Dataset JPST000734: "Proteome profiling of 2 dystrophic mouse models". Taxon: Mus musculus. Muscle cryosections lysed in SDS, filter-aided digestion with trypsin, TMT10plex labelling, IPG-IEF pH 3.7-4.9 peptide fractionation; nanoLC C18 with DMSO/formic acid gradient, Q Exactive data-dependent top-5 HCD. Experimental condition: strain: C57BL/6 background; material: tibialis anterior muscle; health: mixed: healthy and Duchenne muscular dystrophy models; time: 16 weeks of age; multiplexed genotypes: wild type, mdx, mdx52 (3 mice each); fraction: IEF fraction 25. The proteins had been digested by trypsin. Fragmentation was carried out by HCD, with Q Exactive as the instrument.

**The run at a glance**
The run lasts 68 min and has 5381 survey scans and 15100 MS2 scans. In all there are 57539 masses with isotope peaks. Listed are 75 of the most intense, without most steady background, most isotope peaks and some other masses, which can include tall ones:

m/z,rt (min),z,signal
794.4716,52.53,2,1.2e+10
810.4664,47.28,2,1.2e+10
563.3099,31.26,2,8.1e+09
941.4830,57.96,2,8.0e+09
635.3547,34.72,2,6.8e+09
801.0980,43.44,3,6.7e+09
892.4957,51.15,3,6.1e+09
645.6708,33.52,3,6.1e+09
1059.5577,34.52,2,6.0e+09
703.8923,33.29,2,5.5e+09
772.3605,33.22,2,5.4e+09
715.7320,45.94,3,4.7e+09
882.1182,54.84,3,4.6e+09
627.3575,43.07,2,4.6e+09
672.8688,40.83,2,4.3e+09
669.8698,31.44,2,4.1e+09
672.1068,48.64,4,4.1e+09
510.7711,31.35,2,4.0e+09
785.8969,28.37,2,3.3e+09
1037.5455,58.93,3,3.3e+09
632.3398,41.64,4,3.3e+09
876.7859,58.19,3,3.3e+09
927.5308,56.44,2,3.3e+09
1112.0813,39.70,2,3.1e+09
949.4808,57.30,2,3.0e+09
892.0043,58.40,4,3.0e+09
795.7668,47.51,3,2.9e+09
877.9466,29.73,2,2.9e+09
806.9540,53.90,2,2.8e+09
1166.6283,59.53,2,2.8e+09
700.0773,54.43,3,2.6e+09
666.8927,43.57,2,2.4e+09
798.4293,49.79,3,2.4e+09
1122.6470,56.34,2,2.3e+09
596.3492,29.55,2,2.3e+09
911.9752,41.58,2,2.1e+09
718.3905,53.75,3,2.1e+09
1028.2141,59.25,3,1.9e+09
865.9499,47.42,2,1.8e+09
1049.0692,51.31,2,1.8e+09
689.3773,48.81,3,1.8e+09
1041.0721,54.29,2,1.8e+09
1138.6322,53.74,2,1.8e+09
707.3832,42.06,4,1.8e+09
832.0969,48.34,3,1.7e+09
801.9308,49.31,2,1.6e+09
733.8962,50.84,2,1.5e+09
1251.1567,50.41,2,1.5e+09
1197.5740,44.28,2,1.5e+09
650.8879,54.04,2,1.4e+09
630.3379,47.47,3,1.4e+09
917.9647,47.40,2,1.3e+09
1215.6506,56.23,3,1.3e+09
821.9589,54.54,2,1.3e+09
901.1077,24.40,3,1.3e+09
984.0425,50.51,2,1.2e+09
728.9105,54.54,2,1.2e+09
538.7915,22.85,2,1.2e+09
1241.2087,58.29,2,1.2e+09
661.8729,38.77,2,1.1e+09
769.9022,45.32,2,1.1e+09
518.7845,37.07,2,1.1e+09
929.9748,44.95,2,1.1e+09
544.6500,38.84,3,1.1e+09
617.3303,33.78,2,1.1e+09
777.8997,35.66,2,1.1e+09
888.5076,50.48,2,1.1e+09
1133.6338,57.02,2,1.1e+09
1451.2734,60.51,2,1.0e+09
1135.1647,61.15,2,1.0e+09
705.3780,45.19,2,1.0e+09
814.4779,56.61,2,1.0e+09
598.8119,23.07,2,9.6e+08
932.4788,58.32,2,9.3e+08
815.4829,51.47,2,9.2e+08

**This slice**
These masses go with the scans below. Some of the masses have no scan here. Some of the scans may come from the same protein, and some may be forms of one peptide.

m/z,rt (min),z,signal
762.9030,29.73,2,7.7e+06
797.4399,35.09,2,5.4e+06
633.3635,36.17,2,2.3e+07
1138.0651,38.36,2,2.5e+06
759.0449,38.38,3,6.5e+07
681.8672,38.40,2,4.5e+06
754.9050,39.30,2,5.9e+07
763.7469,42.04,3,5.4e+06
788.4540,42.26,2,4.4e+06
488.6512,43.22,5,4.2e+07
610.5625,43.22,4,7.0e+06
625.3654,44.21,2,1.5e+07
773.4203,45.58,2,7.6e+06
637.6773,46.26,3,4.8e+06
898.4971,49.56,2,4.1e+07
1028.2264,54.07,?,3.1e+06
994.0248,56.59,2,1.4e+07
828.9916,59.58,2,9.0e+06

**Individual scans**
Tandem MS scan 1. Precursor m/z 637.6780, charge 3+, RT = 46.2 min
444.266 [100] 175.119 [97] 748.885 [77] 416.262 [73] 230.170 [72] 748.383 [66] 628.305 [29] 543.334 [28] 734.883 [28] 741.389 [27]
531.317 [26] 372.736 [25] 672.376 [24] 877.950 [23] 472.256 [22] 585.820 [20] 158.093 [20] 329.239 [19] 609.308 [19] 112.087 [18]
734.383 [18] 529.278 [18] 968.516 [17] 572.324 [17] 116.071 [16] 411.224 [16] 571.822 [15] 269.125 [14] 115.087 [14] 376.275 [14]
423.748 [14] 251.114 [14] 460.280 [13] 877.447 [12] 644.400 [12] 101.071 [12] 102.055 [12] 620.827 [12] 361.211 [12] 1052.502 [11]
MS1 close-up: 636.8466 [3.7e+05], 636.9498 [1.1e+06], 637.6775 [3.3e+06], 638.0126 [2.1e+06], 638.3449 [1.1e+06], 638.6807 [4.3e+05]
Fragment ions:
immonium Q: 101.07
immonium E: 102.06
immonium R-NH3: 112.09
y1-NH3: 158.09
y1: 175.12
whole tag: 230.17
b1: 329.24
y3: 416.26
b2: 444.27
b6(2+): 472.26
b7(2+): 529.28
b3: 543.33
b8(2+): 585.82
y5: 628.31
b4: 672.38
y12(2+): 734.38
y12(2+) iso1: 734.88
y6: 741.39
b11(2+): 748.38
b11(2+) iso1: 748.89
y8: 968.52
Interpretation: [TMT6plex]-VDVERDNLID[Dehydrated]DLQR
Reliability: possible, 45%
Alternatives: [TMT6plex]-VDVERDNLIDD[Dehydrated]LQR (possible, 45%)
Source protein: Desmin (Des, P31001)

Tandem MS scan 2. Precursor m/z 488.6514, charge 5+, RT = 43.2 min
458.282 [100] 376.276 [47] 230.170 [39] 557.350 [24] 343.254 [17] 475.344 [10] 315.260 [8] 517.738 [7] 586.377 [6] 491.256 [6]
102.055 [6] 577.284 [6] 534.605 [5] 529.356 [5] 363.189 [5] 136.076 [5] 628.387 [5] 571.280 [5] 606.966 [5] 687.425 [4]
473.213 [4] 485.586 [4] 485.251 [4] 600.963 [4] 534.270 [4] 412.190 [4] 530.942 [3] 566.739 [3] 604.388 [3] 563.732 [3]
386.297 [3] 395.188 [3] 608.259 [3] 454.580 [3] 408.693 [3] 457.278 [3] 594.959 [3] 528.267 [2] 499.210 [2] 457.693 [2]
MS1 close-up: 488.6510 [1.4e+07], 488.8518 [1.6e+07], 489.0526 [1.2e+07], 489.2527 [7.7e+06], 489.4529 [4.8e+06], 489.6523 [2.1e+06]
Fragment ions:
immonium E: 102.06
immonium Y: 136.08
whole tag: 230.17
a1: 315.26
b1: 343.25
y1: 376.28
b2: 458.28
y2: 475.34
a3: 529.36
b3: 557.35
y3-H2O: 586.38
y3: 604.39
b4: 628.39
y4-CH4SO: 687.43
Interpretation: [TMT6plex]-IDVAEEEK[TMT6plex]YDM[Oxidation]EVK[TMT6plex] with a calcium ion in place of two protons (+37.947 Da) (unlocalised)
Reliability: probable, 90%
Source protein: Troponin I, fast skeletal muscle (Tnni2, P13412)

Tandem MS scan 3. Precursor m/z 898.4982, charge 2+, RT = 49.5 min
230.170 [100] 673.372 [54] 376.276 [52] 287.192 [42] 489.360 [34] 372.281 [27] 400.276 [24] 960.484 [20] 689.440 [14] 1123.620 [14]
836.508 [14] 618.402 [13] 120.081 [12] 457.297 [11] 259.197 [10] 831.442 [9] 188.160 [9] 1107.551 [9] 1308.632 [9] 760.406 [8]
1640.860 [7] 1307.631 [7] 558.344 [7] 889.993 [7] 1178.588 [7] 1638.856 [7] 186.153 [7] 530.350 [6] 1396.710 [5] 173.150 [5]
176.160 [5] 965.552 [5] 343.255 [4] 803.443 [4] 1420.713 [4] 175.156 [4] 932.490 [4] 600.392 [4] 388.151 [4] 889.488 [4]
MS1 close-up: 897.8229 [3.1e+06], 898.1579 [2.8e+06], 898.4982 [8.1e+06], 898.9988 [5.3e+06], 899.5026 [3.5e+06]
Fragment ions:
immonium F: 120.08
whole tag: 230.17
a1: 259.20
b1: 287.19
a2: 372.28
y1: 376.28
b2: 400.28
b3: 457.30
y2: 489.36
a4: 530.35
b4: 558.34
y3-H2O: 600.39
y3: 618.40
b5: 673.37
y4: 689.44
b6: 760.41
a7: 803.44
b7: 831.44
y5: 836.51
precursor-H2O(2+): 889.49
precursor-H2O(2+) iso1: 889.99
a8: 932.49
b8: 960.48
y6: 965.55
b9: 1107.55
y8: 1123.62
b10: 1178.59
b11: 1307.63
b11 iso1: 1308.63
y11: 1396.71
b12: 1420.71
Interpretation: [TMT6plex]-GIGTDSAEFAELK[TMT6plex]
Reliability: confident, 99%
Source protein: CAP-Gly domain-containing linker protein 1 (Clip1, Q922J3)

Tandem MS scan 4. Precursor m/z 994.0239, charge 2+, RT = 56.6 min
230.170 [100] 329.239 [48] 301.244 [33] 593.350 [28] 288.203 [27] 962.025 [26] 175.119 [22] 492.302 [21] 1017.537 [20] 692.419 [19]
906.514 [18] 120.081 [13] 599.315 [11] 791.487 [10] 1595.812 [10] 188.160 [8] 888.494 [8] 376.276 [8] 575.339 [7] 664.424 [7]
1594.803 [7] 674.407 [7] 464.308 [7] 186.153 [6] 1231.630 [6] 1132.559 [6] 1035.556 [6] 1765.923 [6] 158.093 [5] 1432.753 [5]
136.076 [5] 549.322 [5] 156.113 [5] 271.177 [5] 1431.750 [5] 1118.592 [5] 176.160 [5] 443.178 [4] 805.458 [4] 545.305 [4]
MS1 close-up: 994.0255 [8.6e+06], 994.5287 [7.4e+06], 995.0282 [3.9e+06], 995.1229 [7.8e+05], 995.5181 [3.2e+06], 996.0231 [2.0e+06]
Fragment ions:
immonium F: 120.08
immonium Y: 136.08
y1-NH3: 158.09
y1: 175.12
whole tag: 230.17
y2-NH3: 271.18
y2: 288.20
a1: 301.24
b1: 329.24
a2: 464.31
b2: 492.30
y5: 545.31
b3-H2O: 575.34
b3: 593.35
a4: 664.42
b4-H2O: 674.41
b4: 692.42
b5: 791.49
y7: 805.46
y8-CH4SO: 888.49
b6: 906.51
precursor-CH4SO(2+): 962.03
y9-CH4SO: 1017.54
b7: 1035.56
b8-CH4SO: 1118.59
y10-CH4SO: 1132.56
y11-CH4SO: 1231.63
y13-CH4SO: 1431.75
y13-CH4SO iso1: 1432.75
y14-CH4SO: 1594.80
y14-CH4SO iso1: 1595.81
Interpretation: [TMT6plex]-VYTVVDEM[Oxidation]FLAGEIR
Reliability: confident, 99%
Source protein: AP-2 complex subunit sigma (Ap2s1, P62743)

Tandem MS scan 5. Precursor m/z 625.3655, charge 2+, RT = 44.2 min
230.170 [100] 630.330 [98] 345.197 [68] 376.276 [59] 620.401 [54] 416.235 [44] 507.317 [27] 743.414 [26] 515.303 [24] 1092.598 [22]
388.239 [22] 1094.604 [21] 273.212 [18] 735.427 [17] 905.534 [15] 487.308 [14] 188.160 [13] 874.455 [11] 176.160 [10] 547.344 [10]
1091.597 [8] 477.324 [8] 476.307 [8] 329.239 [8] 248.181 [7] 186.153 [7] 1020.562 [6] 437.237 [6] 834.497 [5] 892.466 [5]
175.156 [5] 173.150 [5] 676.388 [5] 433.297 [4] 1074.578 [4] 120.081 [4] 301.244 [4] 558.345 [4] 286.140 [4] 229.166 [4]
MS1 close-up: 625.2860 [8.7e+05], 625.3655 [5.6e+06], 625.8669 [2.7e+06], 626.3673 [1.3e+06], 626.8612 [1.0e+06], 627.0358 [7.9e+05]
Fragment ions:
whole tag: 230.17
int AVD: 286.14
b1: 345.20
y1: 376.28
a2: 388.24
b2: 416.24
a3: 487.31
y2: 507.32
b3: 515.30
y3: 620.40
b4: 630.33
y4: 735.43
b5: 743.41
y5: 834.50
b6: 874.46
y6: 905.53
Interpretation: [TMT6plex]-DAVDLMK[TMT6plex]
Reliability: confident, 99%
Source protein: Serine hydrolase BPHL (Bphl, Q8R164)

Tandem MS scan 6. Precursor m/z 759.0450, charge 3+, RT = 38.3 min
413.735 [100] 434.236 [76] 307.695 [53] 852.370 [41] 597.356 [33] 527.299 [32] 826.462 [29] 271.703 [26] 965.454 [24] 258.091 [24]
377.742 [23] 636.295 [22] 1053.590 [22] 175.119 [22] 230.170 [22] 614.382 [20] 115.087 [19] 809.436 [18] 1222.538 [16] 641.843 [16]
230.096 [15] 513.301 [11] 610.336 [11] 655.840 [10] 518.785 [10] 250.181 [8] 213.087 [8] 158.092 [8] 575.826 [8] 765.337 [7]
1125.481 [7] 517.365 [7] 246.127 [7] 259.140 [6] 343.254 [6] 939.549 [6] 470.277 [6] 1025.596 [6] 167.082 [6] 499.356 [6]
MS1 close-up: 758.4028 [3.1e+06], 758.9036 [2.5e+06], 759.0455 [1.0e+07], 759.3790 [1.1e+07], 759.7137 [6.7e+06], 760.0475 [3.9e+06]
Fragment ions:
y1-NH3: 158.09
y1: 175.12
int DP: 213.09
int PC[Carbamidomethyl]-CO: 230.10
whole tag: 230.17
b2(2+): 250.18
int PC[Carbamidomethyl]: 258.09
y2-NH3: 259.14
b3(2+): 307.70
b1: 343.25
b5(2+): 413.74
y4: 434.24
b6(2+): 470.28
b2: 499.36
b7-NH3(2+): 518.79
b7(2+): 527.30
b8(2+): 575.83
b3-NH3: 597.36
b3: 614.38
y6: 636.30
b9(2+): 655.84
y7: 765.34
b5-NH3: 809.44
b5: 826.46
y8: 852.37
b6: 939.55
y9: 965.45
a7: 1025.60
b7: 1053.59
y10: 1125.48
y11: 1222.54
Interpretation: [TMT6plex]-LRDPDINPC[Carbamidomethyl]LSESDASTR
Reliability: confident, 99%
Source protein: Coiled-coil-helix-coiled-coil-helix domain-containing protein 7 (Chchd7, Q8K2Q5)

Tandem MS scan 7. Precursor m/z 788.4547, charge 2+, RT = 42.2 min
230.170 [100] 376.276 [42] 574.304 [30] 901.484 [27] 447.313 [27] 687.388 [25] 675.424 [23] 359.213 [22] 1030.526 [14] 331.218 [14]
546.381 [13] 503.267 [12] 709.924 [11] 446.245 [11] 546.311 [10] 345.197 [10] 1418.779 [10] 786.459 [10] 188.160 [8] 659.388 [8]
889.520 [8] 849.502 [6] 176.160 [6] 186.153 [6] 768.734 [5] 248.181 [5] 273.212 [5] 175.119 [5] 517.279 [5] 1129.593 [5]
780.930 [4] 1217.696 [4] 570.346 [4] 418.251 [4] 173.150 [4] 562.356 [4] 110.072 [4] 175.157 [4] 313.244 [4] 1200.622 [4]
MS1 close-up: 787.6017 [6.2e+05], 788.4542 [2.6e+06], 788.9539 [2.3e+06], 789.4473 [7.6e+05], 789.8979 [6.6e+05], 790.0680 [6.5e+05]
Fragment ions:
whole tag: 230.17
a1: 331.22
b1: 359.21
y1: 376.28
a2: 418.25
b2: 446.25
y2: 447.31
b3: 503.27
a4: 546.31
y3: 546.38
b4: 574.30
y4: 675.42
b5: 687.39
b6: 786.46
y6: 889.52
b7: 901.48
b8: 1030.53
b9: 1129.59
b10: 1200.62
y10: 1217.70
Interpretation: [TMT6plex]-ESGALVDEVAK[TMT6plex]
Reliability: confident, 99%
Source protein: Methionine aminopeptidase 2 (Metap2, O08663)

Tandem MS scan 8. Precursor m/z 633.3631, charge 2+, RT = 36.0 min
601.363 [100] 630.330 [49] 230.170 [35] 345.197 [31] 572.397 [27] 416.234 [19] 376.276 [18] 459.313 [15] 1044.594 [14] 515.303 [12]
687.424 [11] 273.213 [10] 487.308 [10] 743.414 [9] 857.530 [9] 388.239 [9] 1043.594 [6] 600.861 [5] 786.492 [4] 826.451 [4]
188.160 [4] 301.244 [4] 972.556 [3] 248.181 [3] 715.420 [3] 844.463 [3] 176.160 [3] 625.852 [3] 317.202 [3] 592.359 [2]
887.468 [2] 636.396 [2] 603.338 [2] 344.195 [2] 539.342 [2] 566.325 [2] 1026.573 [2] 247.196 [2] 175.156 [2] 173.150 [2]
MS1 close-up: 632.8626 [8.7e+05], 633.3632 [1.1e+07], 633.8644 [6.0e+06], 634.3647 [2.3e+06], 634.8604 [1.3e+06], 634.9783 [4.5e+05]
Compared with scan 5, the neutral mass is about 16.00 Da heavier. The peaks in common include that scan's b1, b2, b3, b4, b5 and y1. Moved by the same mass: scan 5's y3 to 636.40.
Fragment ions:
whole tag: 230.17
a1: 317.20
b1: 345.20
y1: 376.28
a2: 388.24
b2: 416.23
y2-CH4SO: 459.31
a3: 487.31
b3: 515.30
y3-CH4SO: 572.40
precursor-CH4SO(2+): 601.36
b4: 630.33
y3: 636.40
y4-CH4SO: 687.42
a5: 715.42
b5: 743.41
y5-CH4SO: 786.49
b6-CH4SO: 826.45
y6-CH4SO: 857.53
Interpretation: [TMT6plex]-DAVDLM[Oxidation]K[TMT6plex]
Reliability: confident, 99%
Source protein: Serine hydrolase BPHL (Bphl, Q8R164)

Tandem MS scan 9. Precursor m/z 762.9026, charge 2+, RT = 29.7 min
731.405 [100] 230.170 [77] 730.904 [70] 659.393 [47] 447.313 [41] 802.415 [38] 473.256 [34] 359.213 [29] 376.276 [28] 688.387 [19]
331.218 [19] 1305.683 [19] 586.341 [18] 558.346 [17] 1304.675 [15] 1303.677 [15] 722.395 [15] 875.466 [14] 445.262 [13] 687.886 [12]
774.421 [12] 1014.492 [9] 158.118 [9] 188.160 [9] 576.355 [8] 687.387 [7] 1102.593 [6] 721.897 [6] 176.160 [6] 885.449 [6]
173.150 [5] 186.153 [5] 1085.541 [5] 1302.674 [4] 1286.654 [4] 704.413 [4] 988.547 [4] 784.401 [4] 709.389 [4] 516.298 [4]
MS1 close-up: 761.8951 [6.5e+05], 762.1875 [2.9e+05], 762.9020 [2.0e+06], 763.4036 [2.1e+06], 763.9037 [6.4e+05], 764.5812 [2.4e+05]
Fragment ions:
whole tag: 230.17
a1: 331.22
b1: 359.21
y1: 376.28
a2: 445.26
y2: 447.31
b2: 473.26
a3: 558.35
y3: 576.36
b3: 586.34
a4: 659.39
b4: 687.39
precursor-CH4SO(2+): 730.90
precursor-CH4SO(2+) iso1: 731.41
a5: 774.42
b5-H2O: 784.40
b5: 802.42
y6-CH4SO: 875.47
b6-CH4SO: 885.45
y7-CH4SO: 988.55
b7-CH4SO: 1014.49
y8-CH4SO: 1102.59
Interpretation: [TMT6plex]-ENLTDM[Oxidation]EAK[TMT6plex]
Reliability: confident, 99%
Source protein: CAP-Gly domain-containing linker protein 1 (Clip1, Q922J3)

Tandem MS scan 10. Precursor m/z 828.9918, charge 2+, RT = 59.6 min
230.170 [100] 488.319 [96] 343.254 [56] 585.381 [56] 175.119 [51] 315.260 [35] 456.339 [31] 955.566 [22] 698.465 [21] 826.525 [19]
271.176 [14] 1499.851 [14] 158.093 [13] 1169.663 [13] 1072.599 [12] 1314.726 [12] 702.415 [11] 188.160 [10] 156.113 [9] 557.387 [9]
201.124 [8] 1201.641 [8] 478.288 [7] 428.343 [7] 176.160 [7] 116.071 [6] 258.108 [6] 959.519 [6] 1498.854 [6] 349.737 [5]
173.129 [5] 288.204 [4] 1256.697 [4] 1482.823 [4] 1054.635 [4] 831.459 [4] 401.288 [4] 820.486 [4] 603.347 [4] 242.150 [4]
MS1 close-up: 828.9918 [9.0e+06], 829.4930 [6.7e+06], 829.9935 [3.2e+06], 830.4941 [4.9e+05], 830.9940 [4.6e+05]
Fragment ions:
y1-NH3: 158.09
int SL-CO: 173.13
y1: 175.12
int SL: 201.12
whole tag: 230.17
int LQ: 242.15
int QE: 258.11
y2-NH3: 271.18
y2: 288.20
a1: 315.26
b1: 343.25
y3: 401.29
a2: 428.34
b2: 456.34
y4: 488.32
a3: 557.39
b3: 585.38
y5: 603.35
b4: 698.47
y6: 702.42
b5: 826.53
y7: 831.46
b6: 955.57
y8: 959.52
b7: 1054.64
y9: 1072.60
b8: 1169.66
y10: 1201.64
b9: 1256.70
y11: 1314.73
Interpretation: [TMT6plex]-LLELQEVDSLLR
Reliability: confident, 99%
Source protein: Integrin beta-4 (Itgb4, A2A863)

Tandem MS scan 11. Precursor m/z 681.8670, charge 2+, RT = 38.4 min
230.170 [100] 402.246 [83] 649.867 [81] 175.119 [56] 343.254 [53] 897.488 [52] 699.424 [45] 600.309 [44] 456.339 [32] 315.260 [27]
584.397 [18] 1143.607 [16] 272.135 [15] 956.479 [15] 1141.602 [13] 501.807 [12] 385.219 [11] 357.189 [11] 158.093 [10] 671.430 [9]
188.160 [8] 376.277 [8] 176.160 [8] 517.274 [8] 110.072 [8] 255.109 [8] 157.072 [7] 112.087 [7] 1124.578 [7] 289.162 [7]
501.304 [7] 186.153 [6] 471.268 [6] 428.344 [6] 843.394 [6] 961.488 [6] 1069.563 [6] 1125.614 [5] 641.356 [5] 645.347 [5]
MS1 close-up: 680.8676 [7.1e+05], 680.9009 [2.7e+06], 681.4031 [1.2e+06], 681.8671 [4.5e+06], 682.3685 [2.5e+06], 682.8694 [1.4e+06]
Fragment ions:
immonium R-NH3: 112.09
y1-NH3: 158.09
y1: 175.12
whole tag: 230.17
y2-NH3: 272.14
y2: 289.16
a1: 315.26
b1: 343.25
y3-NH3: 385.22
y3: 402.25
a2: 428.34
b2: 456.34
y4: 517.27
b3: 584.40
y5-CH4SO: 600.31
precursor-CH4SO(2+): 649.87
a4: 671.43
b4: 699.42
y7-CH4SO: 843.39
b6-CH4SO: 897.49
y8-CH4SO: 956.48
b6: 961.49
Interpretation: [TMT6plex]-LLQDM[Oxidation]DINR
Reliability: confident, 99%
Source protein: Lipopolysaccharide-responsive and beige-like anchor protein (Lrba, E9Q3Y4)

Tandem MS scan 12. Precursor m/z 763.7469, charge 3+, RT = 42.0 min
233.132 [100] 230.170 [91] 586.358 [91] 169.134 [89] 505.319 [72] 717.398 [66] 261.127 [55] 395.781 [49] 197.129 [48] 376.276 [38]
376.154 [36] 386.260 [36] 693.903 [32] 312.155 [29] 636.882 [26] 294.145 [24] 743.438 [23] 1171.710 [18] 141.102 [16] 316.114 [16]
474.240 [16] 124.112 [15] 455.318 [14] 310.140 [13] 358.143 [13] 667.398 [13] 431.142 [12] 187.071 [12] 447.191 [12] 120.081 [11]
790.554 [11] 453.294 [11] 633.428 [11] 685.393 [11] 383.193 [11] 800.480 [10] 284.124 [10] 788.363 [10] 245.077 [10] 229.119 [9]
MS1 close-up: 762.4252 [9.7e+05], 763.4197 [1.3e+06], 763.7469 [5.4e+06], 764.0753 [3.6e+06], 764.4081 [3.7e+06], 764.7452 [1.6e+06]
Fragment ions:
int DA: 187.07
b2-CH4SO: 197.13
int LD: 229.12
whole tag: 230.17
a2: 233.13
int ED: 245.08
b2: 261.13
b3-CH4SO: 312.16
int DAE: 316.11
b3-H2O: 358.14
b3: 376.15
y1: 376.28
b4-CH4SO: 383.19
int DAED: 431.14
b4: 447.19
int PK[TMT6plex]: 455.32
y2: 505.32
y6(2+): 586.36
y7(2+): 636.88
int PK[TMT6plex]PD: 667.40
y8-NH3(2+): 685.39
y8(2+): 693.90
y4: 717.40
y9(2+): 743.44
y6: 1171.71
Interpretation: M[Oxidation]LDAEDIVNTPK[TMT6plex]PDEK[TMT6plex]
Reliability: probable, 90%
Source protein: Alpha-actinin-3 (Actn3, O88990)

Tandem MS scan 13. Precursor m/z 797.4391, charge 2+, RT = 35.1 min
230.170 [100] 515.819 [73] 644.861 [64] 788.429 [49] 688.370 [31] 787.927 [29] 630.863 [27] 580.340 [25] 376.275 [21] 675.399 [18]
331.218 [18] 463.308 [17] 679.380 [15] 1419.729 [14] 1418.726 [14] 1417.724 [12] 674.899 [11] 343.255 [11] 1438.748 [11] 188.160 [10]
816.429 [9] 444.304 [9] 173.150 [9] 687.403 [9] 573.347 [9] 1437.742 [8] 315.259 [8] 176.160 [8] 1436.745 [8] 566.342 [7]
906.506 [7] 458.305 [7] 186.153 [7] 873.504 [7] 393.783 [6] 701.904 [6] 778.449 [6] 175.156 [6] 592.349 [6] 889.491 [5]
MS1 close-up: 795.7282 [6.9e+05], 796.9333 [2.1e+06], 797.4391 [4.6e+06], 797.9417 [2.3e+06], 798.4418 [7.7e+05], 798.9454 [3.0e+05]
Fragment ions:
whole tag: 230.17
a1: 331.22
y1: 376.28
a2: 444.30
y2: 463.31
b3: 573.35
y3: 592.35
y4: 679.38
y5: 778.45
precursor-H2O(2+): 788.43
b5: 816.43
Interpretation: [TMT6plex]-ELTQDVSESK[TMT6plex]
Reliability: possible, 60%
Alternatives: [TMT6plex]-ELTDQVSESK[TMT6plex] (possible, 40%)
Source protein: Mitochondrial nucleoid-associated protein 1 (Mtnap1, Q6PIX9), if the peptide is right

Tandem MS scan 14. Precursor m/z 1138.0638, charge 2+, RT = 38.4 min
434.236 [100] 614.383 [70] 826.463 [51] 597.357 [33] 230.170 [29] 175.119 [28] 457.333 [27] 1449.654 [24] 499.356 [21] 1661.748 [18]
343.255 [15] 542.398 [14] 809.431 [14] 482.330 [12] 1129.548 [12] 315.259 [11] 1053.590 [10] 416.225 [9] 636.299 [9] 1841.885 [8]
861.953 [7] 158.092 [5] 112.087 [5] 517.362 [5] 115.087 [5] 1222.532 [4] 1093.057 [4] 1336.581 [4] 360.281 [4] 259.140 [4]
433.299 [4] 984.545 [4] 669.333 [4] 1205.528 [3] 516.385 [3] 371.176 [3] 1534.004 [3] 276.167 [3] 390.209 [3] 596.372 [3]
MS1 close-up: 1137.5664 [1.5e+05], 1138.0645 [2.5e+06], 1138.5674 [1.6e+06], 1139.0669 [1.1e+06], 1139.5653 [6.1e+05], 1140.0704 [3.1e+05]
The same neutral mass as scan 6, at another charge and at about the same time. The peaks in common include that scan's b2, b3, b5, b7, y1, y4, y6 and y11.
Fragment ions:
immonium R-NH3: 112.09
y1-NH3: 158.09
y1: 175.12
whole tag: 230.17
y2-NH3: 259.14
y2: 276.17
a1: 315.26
b1: 343.26
int PC[Carbamidomethyl]L: 371.18
y4-H2O: 416.23
y4: 434.24
b2-NH3: 482.33
b2: 499.36
b3-H2O: 596.37
b3-NH3: 597.36
b3: 614.38
y6: 636.30
b5-NH3: 809.43
b5: 826.46
b7: 1053.59
precursor-NH3(2+): 1129.55
y11: 1222.53
y12: 1336.58
y13: 1449.65
y15: 1661.75
b14: 1841.89
Interpretation: [TMT6plex]-LRDPDINPC[Carbamidomethyl]LSESDASTR
Reliability: confident, 99%
Source protein: Coiled-coil-helix-coiled-coil-helix domain-containing protein 7 (Chchd7, Q8K2Q5)

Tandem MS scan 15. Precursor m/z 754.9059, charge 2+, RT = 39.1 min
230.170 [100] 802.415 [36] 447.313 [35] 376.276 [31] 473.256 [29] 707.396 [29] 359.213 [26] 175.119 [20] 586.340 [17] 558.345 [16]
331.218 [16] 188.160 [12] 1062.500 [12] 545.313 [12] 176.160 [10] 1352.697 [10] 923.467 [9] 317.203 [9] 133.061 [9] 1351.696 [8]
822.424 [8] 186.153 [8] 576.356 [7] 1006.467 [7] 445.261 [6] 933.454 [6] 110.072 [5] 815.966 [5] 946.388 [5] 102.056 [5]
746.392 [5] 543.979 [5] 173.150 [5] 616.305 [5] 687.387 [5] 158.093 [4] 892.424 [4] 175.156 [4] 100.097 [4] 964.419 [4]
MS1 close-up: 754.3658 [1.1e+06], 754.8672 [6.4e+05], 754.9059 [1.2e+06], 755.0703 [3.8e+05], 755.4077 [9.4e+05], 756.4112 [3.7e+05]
Relative to scan 9, the neutral mass is about 15.99 Da lighter. Recurring here: that scan's b1, b2, b3, b4, b5, y1, y2 and y3.
Fragment ions:
immonium E: 102.06
whole tag: 230.17
a1: 331.22
b1: 359.21
y1: 376.28
a2: 445.26
y2: 447.31
b2: 473.26
a3: 558.35
y3: 576.36
b3: 586.34
b4: 687.39
y4: 707.40
precursor-NH3(2+): 746.39
b5: 802.42
y5: 822.42
y6: 923.47
b6: 933.45
b7: 1062.50
Interpretation: [TMT6plex]-ENLTDMEAK[TMT6plex]
Reliability: confident, 99%
Source protein: CAP-Gly domain-containing linker protein 1 (Clip1, Q922J3)

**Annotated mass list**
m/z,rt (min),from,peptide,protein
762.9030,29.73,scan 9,[TMT6plex]-ENLTDM[Oxidation]EAK[TMT6plex],Clip1
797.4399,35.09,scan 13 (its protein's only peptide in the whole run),[TMT6plex]-ELTQDVSESK[TMT6plex] (uncertain),"Mtnap1, if the peptide is right (rests on one peptide)"
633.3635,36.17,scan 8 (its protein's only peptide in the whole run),[TMT6plex]-DAVDLM[Oxidation]K[TMT6plex],Bphl (rests on one peptide)
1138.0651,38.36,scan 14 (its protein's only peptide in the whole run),[TMT6plex]-LRDPDINPC[Carbamidomethyl]LSESDASTR,Chchd7 (rests on one peptide)
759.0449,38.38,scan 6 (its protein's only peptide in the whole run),[TMT6plex]-LRDPDINPC[Carbamidomethyl]LSESDASTR,Chchd7 (rests on one peptide)
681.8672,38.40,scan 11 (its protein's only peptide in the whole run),[TMT6plex]-LLQDM[Oxidation]DINR,Lrba (rests on one peptide)
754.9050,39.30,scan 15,[TMT6plex]-ENLTDMEAK[TMT6plex],Clip1
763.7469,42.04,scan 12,M[Oxidation]LDAEDIVNTPK[TMT6plex]PDEK[TMT6plex],Actn3
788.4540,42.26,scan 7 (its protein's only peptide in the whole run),[TMT6plex]-ESGALVDEVAK[TMT6plex],Metap2 (rests on one peptide)
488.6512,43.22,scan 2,"[TMT6plex]-IDVAEEEK[TMT6plex]YDM[Oxidation]EVK[TMT6plex] and a calcium ion in place of two protons (+37.947 Da), position not fixed by the fragments",Tnni2
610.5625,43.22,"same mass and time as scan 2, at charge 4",[TMT6plex]-IDVAEEEK[TMT6plex]YDM[Oxidation]EVK[TMT6plex] with a calcium ion in place of two protons (+37.947 Da) (unlocalised),Tnni2
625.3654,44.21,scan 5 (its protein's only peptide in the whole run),[TMT6plex]-DAVDLMK[TMT6plex],Bphl (rests on one peptide)
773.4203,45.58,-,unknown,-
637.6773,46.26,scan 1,[TMT6plex]-VDVERDNLID[Dehydrated]DLQR (site uncertain),Des
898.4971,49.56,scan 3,[TMT6plex]-GIGTDSAEFAELK[TMT6plex],Clip1
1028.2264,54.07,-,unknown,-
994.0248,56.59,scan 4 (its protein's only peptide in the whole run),[TMT6plex]-VYTVVDEM[Oxidation]FLAGEIR,Ap2s1 (rests on one peptide)
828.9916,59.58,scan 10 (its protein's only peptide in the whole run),[TMT6plex]-LLELQEVDSLLR,Itgb4 (rests on one peptide)

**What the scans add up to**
- Scans 3, 9 and 15: 2 peptides of CAP-Gly domain-containing linker protein 1 (Clip1, Q922J3). These scans cover residues 601-613 and 853-861 of its 1391 residues.